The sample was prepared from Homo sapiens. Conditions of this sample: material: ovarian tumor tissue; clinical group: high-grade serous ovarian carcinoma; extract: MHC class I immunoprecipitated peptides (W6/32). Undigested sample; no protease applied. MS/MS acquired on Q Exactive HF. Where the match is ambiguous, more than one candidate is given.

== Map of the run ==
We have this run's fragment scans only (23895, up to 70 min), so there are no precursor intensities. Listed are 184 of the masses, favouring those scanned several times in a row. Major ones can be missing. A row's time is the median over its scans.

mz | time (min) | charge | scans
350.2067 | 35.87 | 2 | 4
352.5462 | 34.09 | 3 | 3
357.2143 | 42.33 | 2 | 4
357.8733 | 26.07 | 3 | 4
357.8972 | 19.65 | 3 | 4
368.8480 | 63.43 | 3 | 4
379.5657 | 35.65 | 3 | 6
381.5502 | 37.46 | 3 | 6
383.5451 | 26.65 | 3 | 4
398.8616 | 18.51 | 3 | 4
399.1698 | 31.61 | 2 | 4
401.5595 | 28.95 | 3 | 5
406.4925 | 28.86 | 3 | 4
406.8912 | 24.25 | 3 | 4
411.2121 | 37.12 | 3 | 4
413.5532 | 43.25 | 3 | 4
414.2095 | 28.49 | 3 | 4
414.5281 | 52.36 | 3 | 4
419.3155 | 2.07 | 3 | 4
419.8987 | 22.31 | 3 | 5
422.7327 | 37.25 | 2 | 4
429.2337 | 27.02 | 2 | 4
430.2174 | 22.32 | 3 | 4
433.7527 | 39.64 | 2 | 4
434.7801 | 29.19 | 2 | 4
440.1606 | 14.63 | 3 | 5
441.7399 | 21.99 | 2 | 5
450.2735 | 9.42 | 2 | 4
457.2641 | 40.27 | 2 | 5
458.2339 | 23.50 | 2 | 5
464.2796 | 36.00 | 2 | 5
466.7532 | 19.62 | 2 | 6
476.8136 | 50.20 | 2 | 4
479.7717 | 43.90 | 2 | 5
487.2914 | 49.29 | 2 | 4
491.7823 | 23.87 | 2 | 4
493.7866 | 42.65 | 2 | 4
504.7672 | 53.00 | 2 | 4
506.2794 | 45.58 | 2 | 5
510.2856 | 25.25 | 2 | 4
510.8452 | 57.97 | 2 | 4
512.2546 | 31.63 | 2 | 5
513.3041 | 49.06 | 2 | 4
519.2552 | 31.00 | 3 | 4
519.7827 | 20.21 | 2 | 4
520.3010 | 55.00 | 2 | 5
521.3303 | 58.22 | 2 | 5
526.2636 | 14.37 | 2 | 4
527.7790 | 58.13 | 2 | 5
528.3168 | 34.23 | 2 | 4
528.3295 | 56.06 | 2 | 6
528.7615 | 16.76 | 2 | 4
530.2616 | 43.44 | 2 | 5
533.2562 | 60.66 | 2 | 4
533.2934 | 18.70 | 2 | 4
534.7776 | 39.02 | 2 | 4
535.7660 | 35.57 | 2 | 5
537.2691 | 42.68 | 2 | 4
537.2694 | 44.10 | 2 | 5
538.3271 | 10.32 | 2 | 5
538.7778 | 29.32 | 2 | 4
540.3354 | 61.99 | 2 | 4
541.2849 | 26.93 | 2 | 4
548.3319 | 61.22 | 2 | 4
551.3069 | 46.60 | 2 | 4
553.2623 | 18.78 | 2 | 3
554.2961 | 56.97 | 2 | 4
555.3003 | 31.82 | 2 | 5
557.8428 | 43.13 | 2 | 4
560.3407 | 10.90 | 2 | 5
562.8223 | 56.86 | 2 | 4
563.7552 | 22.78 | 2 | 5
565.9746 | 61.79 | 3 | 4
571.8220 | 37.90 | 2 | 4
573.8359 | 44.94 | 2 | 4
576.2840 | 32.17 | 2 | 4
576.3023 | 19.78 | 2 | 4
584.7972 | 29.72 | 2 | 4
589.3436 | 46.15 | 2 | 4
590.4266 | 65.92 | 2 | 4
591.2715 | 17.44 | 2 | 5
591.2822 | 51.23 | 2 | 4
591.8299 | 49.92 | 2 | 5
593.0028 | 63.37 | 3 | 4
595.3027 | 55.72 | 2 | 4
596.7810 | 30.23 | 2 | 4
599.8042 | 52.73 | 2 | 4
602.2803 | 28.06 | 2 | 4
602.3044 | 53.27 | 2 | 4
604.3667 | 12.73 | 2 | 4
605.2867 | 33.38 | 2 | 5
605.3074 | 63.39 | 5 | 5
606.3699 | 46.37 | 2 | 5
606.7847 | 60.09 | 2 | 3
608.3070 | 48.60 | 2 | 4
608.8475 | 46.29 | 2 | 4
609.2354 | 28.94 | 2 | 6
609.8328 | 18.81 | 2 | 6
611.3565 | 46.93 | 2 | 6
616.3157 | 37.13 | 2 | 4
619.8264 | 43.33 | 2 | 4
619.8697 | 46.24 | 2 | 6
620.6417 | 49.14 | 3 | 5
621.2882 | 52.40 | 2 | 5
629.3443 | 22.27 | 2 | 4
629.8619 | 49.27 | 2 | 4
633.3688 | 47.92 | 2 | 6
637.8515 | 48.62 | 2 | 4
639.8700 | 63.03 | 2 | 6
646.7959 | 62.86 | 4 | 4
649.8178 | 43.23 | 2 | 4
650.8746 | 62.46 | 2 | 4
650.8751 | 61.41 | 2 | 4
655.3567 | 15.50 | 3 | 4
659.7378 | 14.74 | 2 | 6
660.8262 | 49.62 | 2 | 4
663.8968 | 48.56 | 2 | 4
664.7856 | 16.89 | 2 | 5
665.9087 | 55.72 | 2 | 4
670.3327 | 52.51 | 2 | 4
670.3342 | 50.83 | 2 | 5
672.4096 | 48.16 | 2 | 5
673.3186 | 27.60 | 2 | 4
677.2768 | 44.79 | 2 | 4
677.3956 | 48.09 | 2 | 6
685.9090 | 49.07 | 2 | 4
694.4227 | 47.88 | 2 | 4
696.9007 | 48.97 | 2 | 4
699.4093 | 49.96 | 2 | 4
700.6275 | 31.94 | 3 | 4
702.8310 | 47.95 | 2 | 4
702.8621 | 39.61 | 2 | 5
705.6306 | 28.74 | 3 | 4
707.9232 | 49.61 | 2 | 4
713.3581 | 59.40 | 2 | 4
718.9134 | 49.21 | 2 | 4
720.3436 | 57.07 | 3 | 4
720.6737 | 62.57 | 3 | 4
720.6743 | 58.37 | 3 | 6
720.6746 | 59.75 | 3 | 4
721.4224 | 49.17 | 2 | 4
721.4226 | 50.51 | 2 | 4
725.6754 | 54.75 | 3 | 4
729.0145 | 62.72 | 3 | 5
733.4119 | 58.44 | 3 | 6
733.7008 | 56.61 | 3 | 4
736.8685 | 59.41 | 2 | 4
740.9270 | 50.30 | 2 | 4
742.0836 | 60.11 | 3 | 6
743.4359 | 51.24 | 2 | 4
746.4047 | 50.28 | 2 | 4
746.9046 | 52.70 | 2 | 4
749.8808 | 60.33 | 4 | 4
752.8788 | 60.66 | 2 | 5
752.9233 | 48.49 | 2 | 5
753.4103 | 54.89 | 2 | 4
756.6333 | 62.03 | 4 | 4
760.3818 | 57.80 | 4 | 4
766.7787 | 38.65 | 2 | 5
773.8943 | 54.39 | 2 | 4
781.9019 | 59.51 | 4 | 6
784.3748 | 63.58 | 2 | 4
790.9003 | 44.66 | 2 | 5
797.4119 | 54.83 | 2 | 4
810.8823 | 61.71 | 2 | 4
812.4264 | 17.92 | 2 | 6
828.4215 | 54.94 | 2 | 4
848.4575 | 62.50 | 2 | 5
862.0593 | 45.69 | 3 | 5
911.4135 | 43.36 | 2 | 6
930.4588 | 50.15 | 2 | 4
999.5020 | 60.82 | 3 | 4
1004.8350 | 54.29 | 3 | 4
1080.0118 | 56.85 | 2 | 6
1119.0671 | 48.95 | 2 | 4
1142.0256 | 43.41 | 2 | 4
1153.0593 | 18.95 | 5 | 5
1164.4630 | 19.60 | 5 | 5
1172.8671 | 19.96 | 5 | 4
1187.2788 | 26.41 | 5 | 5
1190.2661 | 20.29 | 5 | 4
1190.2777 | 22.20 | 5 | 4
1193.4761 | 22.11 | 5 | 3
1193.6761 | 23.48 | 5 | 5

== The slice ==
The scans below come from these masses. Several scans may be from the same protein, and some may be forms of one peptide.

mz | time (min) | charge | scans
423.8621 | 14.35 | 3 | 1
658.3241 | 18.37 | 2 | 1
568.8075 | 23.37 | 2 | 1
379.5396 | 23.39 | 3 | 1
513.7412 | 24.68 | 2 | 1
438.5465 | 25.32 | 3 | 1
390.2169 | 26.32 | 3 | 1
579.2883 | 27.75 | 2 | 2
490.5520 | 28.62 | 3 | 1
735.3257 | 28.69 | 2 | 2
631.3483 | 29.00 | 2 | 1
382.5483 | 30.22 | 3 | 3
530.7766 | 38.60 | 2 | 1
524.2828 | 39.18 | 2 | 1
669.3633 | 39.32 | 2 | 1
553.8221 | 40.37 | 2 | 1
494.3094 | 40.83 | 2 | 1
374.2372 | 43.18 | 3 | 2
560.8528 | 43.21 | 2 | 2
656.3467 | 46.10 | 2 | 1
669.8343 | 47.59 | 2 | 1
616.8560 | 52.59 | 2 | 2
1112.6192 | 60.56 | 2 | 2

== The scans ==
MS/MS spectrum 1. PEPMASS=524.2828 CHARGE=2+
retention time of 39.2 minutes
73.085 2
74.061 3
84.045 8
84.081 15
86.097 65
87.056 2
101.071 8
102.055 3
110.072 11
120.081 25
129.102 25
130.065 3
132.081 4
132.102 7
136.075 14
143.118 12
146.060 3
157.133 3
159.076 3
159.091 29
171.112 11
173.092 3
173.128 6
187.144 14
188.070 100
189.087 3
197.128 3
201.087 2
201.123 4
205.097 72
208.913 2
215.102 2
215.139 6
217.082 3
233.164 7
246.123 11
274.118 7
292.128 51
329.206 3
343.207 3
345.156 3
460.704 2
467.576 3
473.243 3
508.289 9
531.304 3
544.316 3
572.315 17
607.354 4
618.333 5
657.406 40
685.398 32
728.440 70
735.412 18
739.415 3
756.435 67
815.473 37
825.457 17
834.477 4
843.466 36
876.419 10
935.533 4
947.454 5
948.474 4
Marked peaks: 205.097 (y(1)); 292.128 (y(2)); 343.207 (b(3)); 572.315 (b(5)); 685.398 (b(6)); 756.435 (b(7)); 843.466 (b(8)); 274.118 (y(2)-H2O); 345.156 (y(3)-H2O); 739.415 (b(7)-NH3); 825.457 (b(8)-H2O); 544.316 (a(5)); 657.406 (a(6)); 728.440 (a(7)); 815.473 (a(8)); 159.076 (int. AS); 473.243 (int. SRTQ); 74.061 (Imm-T); 84.045 (Imm-Q-NH3); 86.097 (Imm-L/I); 101.071 (Imm-Q); 159.091 (Imm-W)
Shortlist:
1. VSRTQLASW (firm)
Protein: Plectin (PLEC, Q15149)

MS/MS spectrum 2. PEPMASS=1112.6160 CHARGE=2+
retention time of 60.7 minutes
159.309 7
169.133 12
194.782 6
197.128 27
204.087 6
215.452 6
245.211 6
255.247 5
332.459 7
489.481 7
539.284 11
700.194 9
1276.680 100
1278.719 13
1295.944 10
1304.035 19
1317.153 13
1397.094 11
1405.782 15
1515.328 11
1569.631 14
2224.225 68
Marked peaks: no assignments
Shortlist: not identified

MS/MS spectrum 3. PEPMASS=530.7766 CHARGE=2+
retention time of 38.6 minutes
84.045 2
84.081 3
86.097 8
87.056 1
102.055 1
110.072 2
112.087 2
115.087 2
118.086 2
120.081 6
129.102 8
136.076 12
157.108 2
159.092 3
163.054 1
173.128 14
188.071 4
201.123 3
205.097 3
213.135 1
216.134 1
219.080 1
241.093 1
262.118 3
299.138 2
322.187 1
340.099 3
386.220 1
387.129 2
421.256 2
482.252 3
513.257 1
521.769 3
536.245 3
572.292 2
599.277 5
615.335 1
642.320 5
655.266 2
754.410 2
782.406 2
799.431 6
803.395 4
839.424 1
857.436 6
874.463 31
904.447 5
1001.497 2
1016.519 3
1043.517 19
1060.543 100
Marked peaks: 205.097 (y(1)); 262.118 (y(2)); 803.395 (y(7)); 904.447 (y(8)); 386.220 (b(4)); 572.292 (b(5)); 799.431 (b(7)); 782.406 (b(7)-NH3); 839.424 (b(8)-NH3); 521.769 (precursor-H2O²⁺); 1060.543 (precursor); 112.087 (Imm-R-NH3); 159.092 (Imm-W)
Shortlist:
1. RTAGWARGW (good)
Protein: Protocadherin-7 (PCDH7, O60245)

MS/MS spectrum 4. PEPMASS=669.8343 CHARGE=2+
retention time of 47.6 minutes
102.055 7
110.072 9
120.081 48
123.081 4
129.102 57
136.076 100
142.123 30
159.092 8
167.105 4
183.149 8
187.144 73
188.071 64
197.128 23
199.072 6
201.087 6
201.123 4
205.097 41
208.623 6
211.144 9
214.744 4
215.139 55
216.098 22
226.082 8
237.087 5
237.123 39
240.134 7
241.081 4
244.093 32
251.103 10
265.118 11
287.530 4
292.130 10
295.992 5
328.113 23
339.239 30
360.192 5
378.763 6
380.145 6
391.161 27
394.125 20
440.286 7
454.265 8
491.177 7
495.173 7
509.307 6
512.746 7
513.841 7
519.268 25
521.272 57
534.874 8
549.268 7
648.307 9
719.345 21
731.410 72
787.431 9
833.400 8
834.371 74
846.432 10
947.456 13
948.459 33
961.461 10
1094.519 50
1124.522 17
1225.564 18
Marked peaks: 205.097 (y(1)); 292.130 (y(2)); 521.272 (y(4)); 731.410 (y(6)); 846.432 (y(7)); 961.461 (y(8)); 1124.522 (y(9)); 1225.564 (y(10)); 215.139 (b(2)); 197.128 (b(2)-H2O); 360.192 (b(3)-H2O); 187.144 (a(2)); 328.113 (int. DDP); 339.239 (int. PIK); 380.145 (int. TYD); 394.125 (int. YDD); 440.286 (int. PIKT); 454.265 (int. DPIK); 491.177 (int. YDDP); 495.173 (int. TYDD); 136.076 (Imm-Y); 159.092 (Imm-W)
Shortlist:
1. ITYDDPIKTSW (firm)
Protein: Probable ATP-dependent RNA helicase DDX41 (DDX41, Q9UJV9)
Likely also present: NEFLDAEGRTW/2 at m/z 669.31, with 244.093 (b(2)); 391.161 (b(3)); 519.268 (y(4)); 648.307 (y(5)); 719.345 (y(6)); 834.371 (y(7)); 947.456 (y(8)); 1094.519 (y(9))

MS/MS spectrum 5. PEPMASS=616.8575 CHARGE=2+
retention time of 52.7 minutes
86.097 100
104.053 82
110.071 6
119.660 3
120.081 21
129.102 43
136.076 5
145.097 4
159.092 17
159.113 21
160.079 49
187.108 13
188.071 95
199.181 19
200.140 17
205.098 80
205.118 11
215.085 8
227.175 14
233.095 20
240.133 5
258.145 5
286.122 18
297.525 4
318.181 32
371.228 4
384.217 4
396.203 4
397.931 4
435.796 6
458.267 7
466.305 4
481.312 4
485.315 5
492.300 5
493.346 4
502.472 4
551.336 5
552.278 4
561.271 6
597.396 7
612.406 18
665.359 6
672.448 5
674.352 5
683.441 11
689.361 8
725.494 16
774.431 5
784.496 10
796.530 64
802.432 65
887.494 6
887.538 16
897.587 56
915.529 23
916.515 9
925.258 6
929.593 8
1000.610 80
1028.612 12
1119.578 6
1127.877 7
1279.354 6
Marked peaks: 205.098 (y(1)); 318.181 (y(2)); 672.448 (y(5)); 929.593 (y(7)); 1000.610 (y(8)); 551.336 (y(9)²⁺); 233.095 (b(2)); 561.271 (b(5)); 689.361 (b(6)); 915.529 (b(8)); 458.267 (b(8)²⁺); 1028.612 (b(9)); 492.300 (y(8)-NH3²⁺); 215.085 (b(2)-H2O); 286.122 (b(3)-H2O); 887.538 (a(8)); 199.181 (int. LL-CO); 200.140 (int. AK); 227.175 (int. LL); 240.133 (int. KE-H2O); 258.145 (int. KE); 371.228 (int. EKL); 86.097 (Imm-L/I); 104.053 (Imm-M); 159.092 (Imm-W)
Shortlist:
1. MTAKEKLLLW (firm)
Protein: Plectin (PLEC, Q15149)

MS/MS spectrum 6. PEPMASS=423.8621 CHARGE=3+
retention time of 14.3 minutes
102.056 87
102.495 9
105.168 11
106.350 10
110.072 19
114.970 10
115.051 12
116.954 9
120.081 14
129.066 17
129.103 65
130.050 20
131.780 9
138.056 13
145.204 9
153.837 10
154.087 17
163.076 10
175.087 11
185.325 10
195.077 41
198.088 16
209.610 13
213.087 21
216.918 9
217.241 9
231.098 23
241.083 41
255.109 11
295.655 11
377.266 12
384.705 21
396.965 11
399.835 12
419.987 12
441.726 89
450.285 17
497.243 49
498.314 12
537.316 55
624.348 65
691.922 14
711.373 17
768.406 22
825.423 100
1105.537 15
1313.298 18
Marked peaks: 450.285 (y(3)); 537.316 (y(4)); 624.348 (y(5)); 711.373 (y(6)); 768.406 (y(7)); 384.705 (y(7)²⁺); 825.423 (y(8)); 441.726 (y(9)²⁺); 497.243 (y(10)-H2O²⁺); 241.083 (b(2)-H2O); 102.056 (a(1)); 231.098 (a(2)); 115.051 (int. GG); 120.081 (Imm-F)
Shortlist:
1. EEEGGGSSSKRF (firm)
Protein: Tyrosine-protein kinase ABL1 (ABL1, P00519)

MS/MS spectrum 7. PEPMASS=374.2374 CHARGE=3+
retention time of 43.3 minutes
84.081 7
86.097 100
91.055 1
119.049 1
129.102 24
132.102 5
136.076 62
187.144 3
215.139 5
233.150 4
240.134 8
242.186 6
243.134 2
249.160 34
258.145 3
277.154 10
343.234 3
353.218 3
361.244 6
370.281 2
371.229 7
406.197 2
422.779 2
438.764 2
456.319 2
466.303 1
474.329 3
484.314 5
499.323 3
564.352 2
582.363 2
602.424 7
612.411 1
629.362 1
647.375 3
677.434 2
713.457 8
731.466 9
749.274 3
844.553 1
Marked peaks: 132.102 (y(1)); 233.150 (y(2)); 361.244 (y(3)); 474.329 (y(4)); 602.424 (y(5)); 731.466 (y(6)); 844.553 (y(7)); 422.779 (y(7)²⁺); 277.154 (b(2)); 647.375 (b(5)); 215.139 (y(2)-H2O); 343.234 (y(3)-H2O); 456.319 (y(4)-H2O); 713.457 (y(6)-H2O); 629.362 (b(5)-H2O); 249.160 (a(2)); 240.134 (int. EK-H2O); 242.186 (int. KL); 243.134 (int. LE); 258.145 (int. EK); 353.218 (int. LEK-H2O); 370.281 (int. KLK); 371.229 (int. LEK); 406.197 (int. YLE); 484.314 (int. LEKL); 499.323 (int. EKLK); 84.081 (Imm-K-NH3); 86.097 (Imm-L/I); 136.076 (Imm-Y)
Shortlist:
1. IYLEKLKTI (firm)
Protein: Plectin (PLEC, Q15149)

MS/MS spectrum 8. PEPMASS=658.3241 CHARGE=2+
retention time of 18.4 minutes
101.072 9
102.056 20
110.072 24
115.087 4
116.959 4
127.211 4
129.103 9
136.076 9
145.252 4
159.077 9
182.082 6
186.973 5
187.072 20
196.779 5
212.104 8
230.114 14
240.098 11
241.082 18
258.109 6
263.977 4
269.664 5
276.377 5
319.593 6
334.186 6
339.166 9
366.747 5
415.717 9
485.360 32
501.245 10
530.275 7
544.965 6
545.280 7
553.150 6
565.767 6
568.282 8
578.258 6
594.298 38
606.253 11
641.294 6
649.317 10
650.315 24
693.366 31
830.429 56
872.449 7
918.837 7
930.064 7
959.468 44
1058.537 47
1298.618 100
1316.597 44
Marked peaks: 182.082 (y(1)); 594.298 (y(4)); 693.366 (y(5)); 830.429 (y(6)); 415.717 (y(6)²⁺); 959.468 (y(7)); 1058.537 (y(8)); 258.109 (b(2)); 240.098 (b(2)-H2O); 241.082 (b(2)-NH3); 339.166 (b(3)-H2O); 606.253 (b(5)-NH3); 101.072 (a(1)); 230.114 (a(2)); 649.317 (precursor-H2O²⁺); 102.056 (Imm-E); 110.072 (Imm-H); 136.076 (Imm-Y)
Shortlist:
1. QEVEHVRQQY (firm)
Protein: Cingulin (CGN, Q9P2M7)

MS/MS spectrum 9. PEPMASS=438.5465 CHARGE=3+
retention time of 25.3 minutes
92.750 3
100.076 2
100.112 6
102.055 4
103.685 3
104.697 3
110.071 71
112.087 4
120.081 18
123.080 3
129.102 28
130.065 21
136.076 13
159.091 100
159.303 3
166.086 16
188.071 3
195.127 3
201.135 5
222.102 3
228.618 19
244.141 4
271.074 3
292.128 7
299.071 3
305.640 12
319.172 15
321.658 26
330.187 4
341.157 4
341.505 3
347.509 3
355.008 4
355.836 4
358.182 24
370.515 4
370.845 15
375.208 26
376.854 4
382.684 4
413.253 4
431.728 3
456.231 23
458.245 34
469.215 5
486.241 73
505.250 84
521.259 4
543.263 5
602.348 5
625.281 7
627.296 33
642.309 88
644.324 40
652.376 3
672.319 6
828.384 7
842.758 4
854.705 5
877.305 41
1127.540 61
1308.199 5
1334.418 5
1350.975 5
Marked peaks: 292.128 (y(2)); 505.250 (y(4)); 642.309 (y(5)); 321.658 (y(5)²⁺); 828.384 (y(6)); 244.141 (b(2)); 358.182 (b(3)); 486.241 (b(4)); 672.319 (b(5)); 625.281 (y(5)-NH3); 341.157 (b(3)-NH3); 469.215 (b(4)-NH3); 330.187 (a(3)); 458.245 (a(4)); 644.324 (a(5)); 110.071 (Imm-H); 112.087 (Imm-R-NH3); 159.091 (Imm-W)
Shortlist:
1. RSNQWHGRSW (firm)
Protein: RNA guanine-N7 methyltransferase activating subunit (RAMAC, Q9BTL3) (or a close relative)

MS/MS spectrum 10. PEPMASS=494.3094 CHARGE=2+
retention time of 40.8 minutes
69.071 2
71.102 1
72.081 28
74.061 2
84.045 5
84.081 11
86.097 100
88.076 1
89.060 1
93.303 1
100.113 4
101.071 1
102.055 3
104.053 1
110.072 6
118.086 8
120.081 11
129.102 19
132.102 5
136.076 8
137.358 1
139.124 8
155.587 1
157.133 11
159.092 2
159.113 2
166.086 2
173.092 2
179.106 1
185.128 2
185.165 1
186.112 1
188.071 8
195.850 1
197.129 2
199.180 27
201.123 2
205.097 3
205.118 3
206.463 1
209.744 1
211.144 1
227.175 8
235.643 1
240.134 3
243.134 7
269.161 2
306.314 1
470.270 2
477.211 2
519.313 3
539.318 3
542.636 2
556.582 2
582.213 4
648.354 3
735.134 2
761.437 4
Marked peaks: 118.086 (y(1)); 205.118 (y(2)); 519.313 (y(5)); 648.354 (y(6)); 761.437 (y(7)); 227.175 (b(2)); 199.180 (a(2)); 243.134 (int. LE); 72.081 (Imm-V); 84.045 (Imm-E-H2O); 84.081 (Imm-K-NH3); 86.097 (Imm-L/I); 102.055 (Imm-E)
Shortlist:
1. ILLEKSVSV (tentative)
2. IILIKSDSV (speculative)
Protein: Rho GTPase-activating protein 39 (ARHGAP39, Q9C0H5), if the peptide is right

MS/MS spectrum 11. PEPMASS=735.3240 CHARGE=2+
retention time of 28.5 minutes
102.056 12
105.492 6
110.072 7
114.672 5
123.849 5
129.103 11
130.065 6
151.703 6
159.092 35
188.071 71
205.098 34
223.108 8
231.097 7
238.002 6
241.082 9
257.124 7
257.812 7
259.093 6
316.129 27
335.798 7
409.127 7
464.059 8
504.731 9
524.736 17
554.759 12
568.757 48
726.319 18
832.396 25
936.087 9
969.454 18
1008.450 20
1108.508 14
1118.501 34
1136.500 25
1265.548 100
Marked peaks: 205.098 (y(1)); 832.396 (y(7)); 969.454 (y(8)); 259.093 (b(2)); 1008.450 (b(8)); 504.731 (b(8)²⁺); 1136.500 (b(10)); 568.757 (b(10)²⁺); 1265.548 (b(11)); 316.129 (y(2)-H2O); 241.082 (b(2)-H2O); 1118.501 (b(10)-H2O); 102.056 (a(1)); 231.097 (a(2)); 1108.508 (a(10)); 726.319 (precursor-H2O²⁺); 110.072 (Imm-H); 159.092 (Imm-W)
Shortlist:
1. EENQHRVDGAEW (firm)
Protein: Plectin (PLEC, Q15149)

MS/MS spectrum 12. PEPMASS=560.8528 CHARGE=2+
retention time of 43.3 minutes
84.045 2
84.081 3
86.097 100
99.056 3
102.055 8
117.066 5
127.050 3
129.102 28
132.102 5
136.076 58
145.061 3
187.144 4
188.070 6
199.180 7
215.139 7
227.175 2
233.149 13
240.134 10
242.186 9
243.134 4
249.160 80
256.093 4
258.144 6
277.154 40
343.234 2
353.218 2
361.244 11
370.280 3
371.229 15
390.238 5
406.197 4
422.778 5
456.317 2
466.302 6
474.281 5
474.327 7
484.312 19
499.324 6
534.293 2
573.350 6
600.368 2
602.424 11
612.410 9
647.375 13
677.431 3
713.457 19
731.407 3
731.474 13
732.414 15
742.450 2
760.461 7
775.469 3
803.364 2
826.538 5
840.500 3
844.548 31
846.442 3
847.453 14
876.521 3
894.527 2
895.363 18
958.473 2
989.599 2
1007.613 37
Same neutral mass as scan 7, at another charge and at about the same time. The peaks in common include that scan's b(5), y(1), y(2), y(3), y(4), y(5), y(7) and y(7)²⁺.
Marked peaks: 132.102 (y(1)); 233.149 (y(2)); 361.244 (y(3)); 474.327 (y(4)); 602.424 (y(5)); 844.548 (y(7)); 422.778 (y(7)²⁺); 1007.613 (y(8)); 277.154 (b(2)); 390.238 (b(3)); 647.375 (b(5)); 760.461 (b(6)); 989.599 (b(8)); 215.139 (y(2)-H2O); 343.234 (y(3)-H2O); 456.317 (y(4)-H2O); 713.457 (y(6)-H2O); 826.538 (y(7)-H2O); 742.450 (b(6)-H2O); 249.160 (a(2)); 240.134 (int. EK-H2O); 242.186 (int. KL); 243.134 (int. LE); 258.144 (int. EK); 353.218 (int. LEK-H2O); 370.280 (int. KLK); 371.229 (int. LEK); 406.197 (int. YLE); 484.312 (int. LEKL); 499.324 (int. EKLK); 534.293 (int. YLEK); 84.045 (Imm-E-H2O); 84.081 (Imm-K-NH3); 86.097 (Imm-L/I); 102.055 (Imm-E); 136.076 (Imm-Y)
Shortlist:
1. IYLEKLKTI (firm)
Protein: Plectin (PLEC, Q15149)

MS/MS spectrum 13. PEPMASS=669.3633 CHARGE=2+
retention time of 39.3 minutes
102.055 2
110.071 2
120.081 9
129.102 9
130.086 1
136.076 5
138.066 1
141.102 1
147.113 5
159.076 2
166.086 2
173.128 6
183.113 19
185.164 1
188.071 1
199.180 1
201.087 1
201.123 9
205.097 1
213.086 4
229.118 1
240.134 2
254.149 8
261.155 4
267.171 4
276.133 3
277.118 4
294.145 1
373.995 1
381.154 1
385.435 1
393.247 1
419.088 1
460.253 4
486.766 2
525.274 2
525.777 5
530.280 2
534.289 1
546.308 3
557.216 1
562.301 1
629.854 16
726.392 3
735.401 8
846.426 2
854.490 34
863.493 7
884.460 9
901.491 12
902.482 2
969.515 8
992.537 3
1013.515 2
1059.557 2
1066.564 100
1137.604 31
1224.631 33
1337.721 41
Marked peaks: 166.086 (y(1)); 294.145 (y(2)); 726.392 (y(5)); 854.490 (y(6)); 969.515 (y(7)); 1066.564 (y(8)); 1137.604 (y(9)); 1224.631 (y(10)); 201.123 (b(2)); 276.133 (y(2)-H2O); 277.118 (y(2)-NH3); 525.274 (y(8)-NH3²⁺); 183.113 (b(2)-H2O); 254.149 (b(3)-H2O); 173.128 (a(2)); 1337.721 (precursor); 159.076 (int. SA); 213.086 (int. PD); 120.081 (Imm-F); 136.076 (Imm-Y)
Shortlist:
1. ISAPDKRIYQF (firm)
Protein: Src kinase-associated phosphoprotein 2 (SKAP2, O75563)

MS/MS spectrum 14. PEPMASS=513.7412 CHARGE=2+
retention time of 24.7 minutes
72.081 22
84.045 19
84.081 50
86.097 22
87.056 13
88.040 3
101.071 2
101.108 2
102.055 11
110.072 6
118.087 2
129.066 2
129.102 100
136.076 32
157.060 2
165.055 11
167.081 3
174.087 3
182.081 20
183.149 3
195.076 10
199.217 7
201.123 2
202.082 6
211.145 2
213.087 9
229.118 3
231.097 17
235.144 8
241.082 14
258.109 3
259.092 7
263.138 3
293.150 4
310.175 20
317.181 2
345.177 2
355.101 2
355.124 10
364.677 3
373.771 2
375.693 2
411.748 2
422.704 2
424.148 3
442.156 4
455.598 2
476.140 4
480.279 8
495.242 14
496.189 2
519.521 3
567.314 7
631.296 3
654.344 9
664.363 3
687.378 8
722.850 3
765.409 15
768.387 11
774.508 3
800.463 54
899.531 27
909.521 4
Marked peaks: 182.081 (y(1)); 310.175 (y(2)); 480.279 (y(4)); 567.314 (y(5)); 654.344 (y(6)); 768.387 (y(7)); 259.092 (b(2)); 293.150 (y(2)-NH3); 375.693 (y(7)-H2O²⁺); 241.082 (b(2)-H2O); 355.124 (b(3)-H2O); 442.156 (b(4)-H2O); 102.055 (a(1)); 231.097 (a(2)); 345.177 (int. SSGL); 84.045 (Imm-E-H2O); 84.081 (Imm-K-NH3); 86.097 (Imm-L/I); 87.056 (Imm-N); 101.108 (Imm-K); 136.076 (Imm-Y)
Shortlist:
1. EENSSGLKY (firm)
Protein: Kazrin (KAZN, Q674X7)

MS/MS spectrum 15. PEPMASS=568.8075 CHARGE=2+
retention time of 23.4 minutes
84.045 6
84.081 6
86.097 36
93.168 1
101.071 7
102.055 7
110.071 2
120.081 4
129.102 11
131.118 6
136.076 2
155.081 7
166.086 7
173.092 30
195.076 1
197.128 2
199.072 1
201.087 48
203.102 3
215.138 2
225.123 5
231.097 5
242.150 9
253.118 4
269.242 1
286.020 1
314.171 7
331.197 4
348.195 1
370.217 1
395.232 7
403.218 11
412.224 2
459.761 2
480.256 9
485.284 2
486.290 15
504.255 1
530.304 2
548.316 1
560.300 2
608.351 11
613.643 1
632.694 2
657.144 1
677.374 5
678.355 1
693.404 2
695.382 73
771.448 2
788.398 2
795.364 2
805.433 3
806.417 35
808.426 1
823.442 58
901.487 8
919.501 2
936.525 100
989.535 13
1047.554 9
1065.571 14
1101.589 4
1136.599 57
Marked peaks: 166.086 (y(1)); 253.118 (y(2)); 480.256 (y(4)); 608.351 (y(5)); 695.382 (y(6)); 348.195 (y(6)²⁺); 823.442 (y(7)); 412.224 (y(7)²⁺); 936.525 (y(8)); 1065.571 (y(9)); 201.087 (b(2)); 314.171 (b(3)); 677.374 (y(6)-H2O); 678.355 (y(6)-NH3); 805.433 (y(7)-H2O); 806.417 (y(7)-NH3); 403.218 (y(7)-H2O²⁺); 919.501 (y(8)-NH3); 459.761 (y(8)-H2O²⁺); 1047.554 (y(9)-H2O); 173.092 (a(2)); 1136.599 (precursor); 242.150 (int. LQ); 84.045 (Imm-E-H2O); 84.081 (Imm-K-NH3); 86.097 (Imm-L/I); 101.071 (Imm-Q); 102.055 (Imm-E); 120.081 (Imm-F)
Shortlist:
1. AELQSKRASF (firm)
Protein: Plectin (PLEC, Q15149)

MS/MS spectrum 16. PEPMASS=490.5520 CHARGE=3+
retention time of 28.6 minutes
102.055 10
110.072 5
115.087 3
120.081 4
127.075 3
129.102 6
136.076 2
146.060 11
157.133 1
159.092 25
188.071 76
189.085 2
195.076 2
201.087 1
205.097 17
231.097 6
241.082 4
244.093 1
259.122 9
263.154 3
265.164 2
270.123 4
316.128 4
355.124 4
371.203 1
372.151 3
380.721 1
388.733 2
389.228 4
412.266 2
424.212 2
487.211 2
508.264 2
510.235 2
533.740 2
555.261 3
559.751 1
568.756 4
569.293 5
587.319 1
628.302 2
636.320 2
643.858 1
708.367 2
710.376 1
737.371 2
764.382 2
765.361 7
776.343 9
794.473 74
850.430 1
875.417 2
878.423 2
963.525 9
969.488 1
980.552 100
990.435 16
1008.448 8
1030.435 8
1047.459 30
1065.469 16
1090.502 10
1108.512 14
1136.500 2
The same neutral mass as scan 11, in a different charge state and at about the same time. Shared peaks include that scan's b(8), b(10), b(10)²⁺ and y(1).
Marked peaks: 205.097 (y(1)); 1008.448 (b(8)); 1065.469 (b(9)); 1136.500 (b(10)); 568.756 (b(10)²⁺); 316.128 (y(2)-H2O); 241.082 (b(2)-H2O); 355.124 (b(3)-H2O); 776.343 (b(6)-H2O); 875.417 (b(7)-H2O); 990.435 (b(8)-H2O); 1047.459 (b(9)-H2O); 559.751 (b(10)-H2O²⁺); 102.055 (a(1)); 231.097 (a(2)); 1108.512 (a(10)); 244.093 (int. DGA); 371.203 (int. RVD); 372.151 (int. ENQ); 508.264 (int. HRVD); 110.072 (Imm-H); 159.092 (Imm-W)
Shortlist:
1. EENQHRVDGAEW (good)
Protein: Plectin (PLEC, Q15149)

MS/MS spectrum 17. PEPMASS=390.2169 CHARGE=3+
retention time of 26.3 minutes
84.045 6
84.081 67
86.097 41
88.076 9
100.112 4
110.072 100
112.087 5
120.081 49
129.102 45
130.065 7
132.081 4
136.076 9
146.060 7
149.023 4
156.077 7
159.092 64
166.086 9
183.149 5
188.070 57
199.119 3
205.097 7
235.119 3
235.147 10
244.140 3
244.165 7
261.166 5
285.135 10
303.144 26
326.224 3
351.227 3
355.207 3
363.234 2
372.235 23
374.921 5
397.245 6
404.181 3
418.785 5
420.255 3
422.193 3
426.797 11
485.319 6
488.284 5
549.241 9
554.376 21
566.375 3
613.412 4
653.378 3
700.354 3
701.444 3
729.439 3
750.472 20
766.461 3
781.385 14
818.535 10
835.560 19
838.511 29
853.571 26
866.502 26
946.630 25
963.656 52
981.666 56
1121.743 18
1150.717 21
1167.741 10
Marked peaks: 166.086 (y(1)); 303.144 (y(2)); 700.354 (y(5)); 244.140 (b(2)); 372.235 (b(3)); 235.147 (b(4)²⁺); 729.439 (b(6)); 866.502 (b(7)); 285.135 (y(2)-H2O); 422.193 (y(3)-H2O); 355.207 (b(3)-NH3); 701.444 (a(6)); 84.081 (Imm-K-NH3); 86.097 (Imm-L/I); 110.072 (Imm-H); 112.087 (Imm-R-NH3); 120.081 (Imm-F)
Shortlist:
1. RSKPLFHHF (firm)
Protein: Guanine nucleotide-binding protein subunit alpha-12 (GNA12, Q03113)

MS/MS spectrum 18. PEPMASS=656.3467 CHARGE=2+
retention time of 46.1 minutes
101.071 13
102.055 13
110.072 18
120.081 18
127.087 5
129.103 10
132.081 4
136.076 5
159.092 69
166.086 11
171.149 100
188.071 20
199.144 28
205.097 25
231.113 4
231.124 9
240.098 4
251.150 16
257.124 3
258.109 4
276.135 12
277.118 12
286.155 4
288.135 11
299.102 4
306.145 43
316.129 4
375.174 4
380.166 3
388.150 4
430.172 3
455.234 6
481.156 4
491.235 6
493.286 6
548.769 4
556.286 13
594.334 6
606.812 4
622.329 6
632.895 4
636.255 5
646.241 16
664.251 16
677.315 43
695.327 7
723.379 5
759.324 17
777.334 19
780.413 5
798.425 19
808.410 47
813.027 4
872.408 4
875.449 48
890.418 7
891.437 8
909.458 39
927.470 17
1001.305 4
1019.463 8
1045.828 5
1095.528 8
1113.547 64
Marked peaks: 205.097 (y(1)); 306.145 (y(2)); 556.286 (y(4)); 798.425 (y(6)); 927.470 (y(7)); 1113.547 (y(8)); 606.812 (y(9)²⁺); 199.144 (b(2)); 288.135 (y(2)-H2O); 780.413 (y(6)-H2O); 909.458 (y(7)-H2O); 455.234 (y(7)-H2O²⁺); 1095.528 (y(8)-H2O); 548.769 (y(8)-NH3²⁺); 875.449 (b(7)-H2O); 171.149 (a(2)); 251.150 (int. HI); 286.155 (int. VW); 316.129 (int. WE); 430.172 (int. WEN); 493.286 (int. NKHI); 102.055 (Imm-E); 110.072 (Imm-H); 159.092 (Imm-W)
Shortlist:
1. VVWENKHITW (firm)
Protein: Cleavage and polyadenylation specificity factor subunit 1 (CPSF1, Q10570)

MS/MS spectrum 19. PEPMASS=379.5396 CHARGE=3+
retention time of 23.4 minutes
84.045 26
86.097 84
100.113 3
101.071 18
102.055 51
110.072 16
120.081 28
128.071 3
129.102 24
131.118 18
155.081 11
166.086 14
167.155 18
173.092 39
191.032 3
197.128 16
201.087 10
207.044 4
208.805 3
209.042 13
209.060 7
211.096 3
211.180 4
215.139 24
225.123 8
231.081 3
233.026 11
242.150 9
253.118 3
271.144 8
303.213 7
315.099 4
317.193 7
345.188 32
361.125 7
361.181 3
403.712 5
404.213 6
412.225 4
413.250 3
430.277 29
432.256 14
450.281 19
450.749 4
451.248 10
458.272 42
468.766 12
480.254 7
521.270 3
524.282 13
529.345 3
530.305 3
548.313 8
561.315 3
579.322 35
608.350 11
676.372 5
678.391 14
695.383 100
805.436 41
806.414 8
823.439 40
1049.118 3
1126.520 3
Same neutral mass as scan 15, at another charge and at about the same time. Shared peaks include that scan's b(2), y(1), y(2), y(4), y(5), y(6), y(7) and y(7)²⁺.
Marked peaks: 166.086 (y(1)); 253.118 (y(2)); 480.254 (y(4)); 608.350 (y(5)); 695.383 (y(6)); 823.439 (y(7)); 412.225 (y(7)²⁺); 468.766 (y(8)²⁺); 201.087 (b(2)); 805.436 (y(7)-H2O); 806.414 (y(7)-NH3); 403.712 (y(7)-NH3²⁺); 524.282 (y(9)-H2O²⁺); 173.092 (a(2)); 242.150 (int. LQ); 84.045 (Imm-E-H2O); 86.097 (Imm-L/I); 101.071 (Imm-Q); 102.055 (Imm-E); 120.081 (Imm-F)
Shortlist:
1. AELQSKRASF (firm)
Protein: Plectin (PLEC, Q15149)

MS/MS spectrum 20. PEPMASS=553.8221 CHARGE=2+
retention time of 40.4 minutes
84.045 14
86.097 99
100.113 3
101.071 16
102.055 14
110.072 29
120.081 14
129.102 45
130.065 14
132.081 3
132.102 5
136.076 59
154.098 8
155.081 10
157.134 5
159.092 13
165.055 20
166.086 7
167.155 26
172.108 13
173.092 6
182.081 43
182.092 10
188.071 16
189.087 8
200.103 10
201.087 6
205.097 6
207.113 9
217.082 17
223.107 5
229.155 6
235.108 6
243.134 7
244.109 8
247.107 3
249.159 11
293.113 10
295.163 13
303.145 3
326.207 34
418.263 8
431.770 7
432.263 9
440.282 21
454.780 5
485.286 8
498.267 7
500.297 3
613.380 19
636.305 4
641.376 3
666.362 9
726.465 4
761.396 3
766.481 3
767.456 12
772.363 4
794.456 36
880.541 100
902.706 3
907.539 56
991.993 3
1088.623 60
Marked peaks: 182.081 (y(1)); 295.163 (y(2)); 666.362 (y(5)); 794.456 (y(6)); 907.539 (y(7)); 200.103 (b(2)); 182.092 (b(2)-H2O); 101.071 (a(1)); 172.108 (a(2)); 485.286 (int. KGWL); 500.297 (int. KKGW); 84.045 (Imm-Q-NH3); 86.097 (Imm-L/I); 136.076 (Imm-Y); 159.092 (Imm-W)
Shortlist:
1. QALKKGWLY (firm)
Protein: Plectin (PLEC, Q15149)

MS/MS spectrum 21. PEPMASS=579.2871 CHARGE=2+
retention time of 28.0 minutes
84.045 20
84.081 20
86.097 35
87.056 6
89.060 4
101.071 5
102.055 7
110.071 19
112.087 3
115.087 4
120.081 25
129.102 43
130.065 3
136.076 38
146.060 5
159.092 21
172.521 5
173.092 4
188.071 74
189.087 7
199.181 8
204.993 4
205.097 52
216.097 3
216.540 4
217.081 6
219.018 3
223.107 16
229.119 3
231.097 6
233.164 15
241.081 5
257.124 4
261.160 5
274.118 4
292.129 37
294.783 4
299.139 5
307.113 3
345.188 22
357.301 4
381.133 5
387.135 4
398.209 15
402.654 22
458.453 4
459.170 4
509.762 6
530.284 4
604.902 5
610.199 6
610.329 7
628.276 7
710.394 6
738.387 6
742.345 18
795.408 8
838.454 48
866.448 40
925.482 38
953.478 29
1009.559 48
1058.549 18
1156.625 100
Marked peaks: 205.097 (y(1)); 292.129 (y(2)); 189.087 (b(2)); 345.188 (b(3)); 610.329 (b(6)); 738.387 (b(7)); 795.408 (b(8)); 398.209 (b(8)²⁺); 866.448 (b(9)); 953.478 (b(10)); 274.118 (y(2)-H2O); 710.394 (a(7)); 838.454 (a(9)); 925.482 (a(10)); 216.097 (int. GAS); 257.124 (int. AQG); 84.045 (Imm-Q-NH3); 101.071 (Imm-Q); 112.087 (Imm-R-NH3); 159.092 (Imm-W)
Shortlist:
1. TSRPPAQGASW (firm)
Protein: Cyclin-G-associated kinase (GAK, O14976)

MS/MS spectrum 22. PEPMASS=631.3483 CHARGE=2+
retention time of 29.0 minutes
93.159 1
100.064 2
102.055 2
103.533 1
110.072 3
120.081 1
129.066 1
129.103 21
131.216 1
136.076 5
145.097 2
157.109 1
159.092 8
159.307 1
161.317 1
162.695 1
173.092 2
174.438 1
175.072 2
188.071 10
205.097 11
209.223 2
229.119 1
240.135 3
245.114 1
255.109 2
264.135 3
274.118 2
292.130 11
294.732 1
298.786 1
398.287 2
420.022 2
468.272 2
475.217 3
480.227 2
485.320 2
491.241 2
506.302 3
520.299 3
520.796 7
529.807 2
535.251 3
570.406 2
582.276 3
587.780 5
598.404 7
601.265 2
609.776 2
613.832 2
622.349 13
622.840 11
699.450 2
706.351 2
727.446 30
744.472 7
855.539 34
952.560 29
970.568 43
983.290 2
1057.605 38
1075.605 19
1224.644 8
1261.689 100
Marked peaks: 205.097 (y(1)); 292.130 (y(2)); 535.251 (y(4)); 398.287 (b(3)); 485.320 (b(4)); 598.404 (b(5)); 727.446 (b(6)); 855.539 (b(7)); 970.568 (b(8)); 1057.605 (b(9)); 274.118 (y(2)-H2O); 952.560 (b(8)-H2O); 520.299 (b(9)-H2O²⁺); 520.796 (b(9)-NH3²⁺); 570.406 (a(5)); 699.450 (a(6)); 622.349 (precursor-H2O²⁺); 622.840 (precursor-NH3²⁺); 1261.689 (precursor); 102.055 (Imm-E); 159.092 (Imm-W)
Shortlist:
1. RIKSLEKDSW (firm)
Protein: Cingulin (CGN, Q9P2M7)

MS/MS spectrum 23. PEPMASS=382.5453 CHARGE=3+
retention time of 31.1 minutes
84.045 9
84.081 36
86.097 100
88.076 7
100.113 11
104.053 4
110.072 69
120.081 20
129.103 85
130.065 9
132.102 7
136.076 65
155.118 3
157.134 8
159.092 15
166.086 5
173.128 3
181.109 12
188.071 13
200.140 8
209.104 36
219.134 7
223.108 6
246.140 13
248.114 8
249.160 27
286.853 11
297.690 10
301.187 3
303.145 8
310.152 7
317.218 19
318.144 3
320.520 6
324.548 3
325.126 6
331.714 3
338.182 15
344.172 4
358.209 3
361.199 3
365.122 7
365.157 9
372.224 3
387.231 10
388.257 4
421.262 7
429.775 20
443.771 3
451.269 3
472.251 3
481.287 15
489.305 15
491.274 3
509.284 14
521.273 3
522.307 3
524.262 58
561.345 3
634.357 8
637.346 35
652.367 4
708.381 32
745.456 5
Marked peaks: 361.199 (y(2)); 524.262 (y(3)); 637.346 (y(4)); 708.381 (y(5)); 209.104 (b(2)); 310.152 (b(3)); 509.284 (b(5)); 344.172 (y(2)-NH3); 491.274 (b(5)-H2O); 246.140 (b(5)-H2O²⁺); 181.109 (a(2)); 481.287 (a(5)); 200.140 (int. KA); 301.187 (int. ATK); 372.224 (int. ATKA); 84.081 (Imm-K-NH3); 86.097 (Imm-L/I); 110.072 (Imm-H); 136.076 (Imm-Y); 159.092 (Imm-W)
Shortlist:
1. HATKAIYRW (firm)
Protein: Cleavage and polyadenylation specificity factor subunit 3 (CPSF3, Q9UKF6)

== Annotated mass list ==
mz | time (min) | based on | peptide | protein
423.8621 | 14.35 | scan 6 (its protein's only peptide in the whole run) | EEEGGGSSSKRF | ABL1 (rests on one peptide)
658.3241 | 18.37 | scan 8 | QEVEHVRQQY | CGN
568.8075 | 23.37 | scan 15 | AELQSKRASF | PLEC
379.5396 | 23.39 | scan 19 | AELQSKRASF | PLEC
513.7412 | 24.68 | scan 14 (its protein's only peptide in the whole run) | EENSSGLKY | KAZN (rests on one peptide)
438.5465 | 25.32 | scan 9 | RSNQWHGRSW | RAMAC (or a close relative)
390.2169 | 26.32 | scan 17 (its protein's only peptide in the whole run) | RSKPLFHHF | GNA12 (rests on one peptide)
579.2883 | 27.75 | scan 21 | TSRPPAQGASW | GAK
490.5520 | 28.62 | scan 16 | EENQHRVDGAEW | PLEC
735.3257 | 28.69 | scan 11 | EENQHRVDGAEW | PLEC
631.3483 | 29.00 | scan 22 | RIKSLEKDSW | CGN
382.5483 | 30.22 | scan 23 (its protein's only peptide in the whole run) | HATKAIYRW | CPSF3 (rests on one peptide)
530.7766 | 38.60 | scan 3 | RTAGWARGW | PCDH7
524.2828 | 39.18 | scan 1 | VSRTQLASW | PLEC
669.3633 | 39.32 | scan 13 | ISAPDKRIYQF | SKAP2
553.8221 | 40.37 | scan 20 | QALKKGWLY | PLEC
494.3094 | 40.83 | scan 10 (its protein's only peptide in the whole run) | ILLEKSVSV (only a guess) | ARHGAP39, if the peptide is right (rests on one peptide)
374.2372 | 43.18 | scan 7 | IYLEKLKTI | PLEC
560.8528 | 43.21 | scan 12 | IYLEKLKTI | PLEC
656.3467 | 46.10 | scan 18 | VVWENKHITW | CPSF1
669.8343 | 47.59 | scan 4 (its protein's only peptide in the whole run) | ITYDDPIKTSW | DDX41 (rests on one peptide)
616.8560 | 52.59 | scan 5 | MTAKEKLLLW | PLEC
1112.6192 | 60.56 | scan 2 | unlabelled | -

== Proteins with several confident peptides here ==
- Scans 1, 5, 7, 11, 12, 15, 16, 19 and 20: 6 peptides of Plectin (PLEC, Q15149). These scans cover residues 295-304, 670-681, 1220-1228, 1713-1722, 4399-4407 and 4509-4517 of its 4684 residues.
- Scans 8 and 22: 2 peptides of Cingulin (CGN, Q9P2M7). These scans cover residues 513-522 and 1148-1157 of its 1203 residues.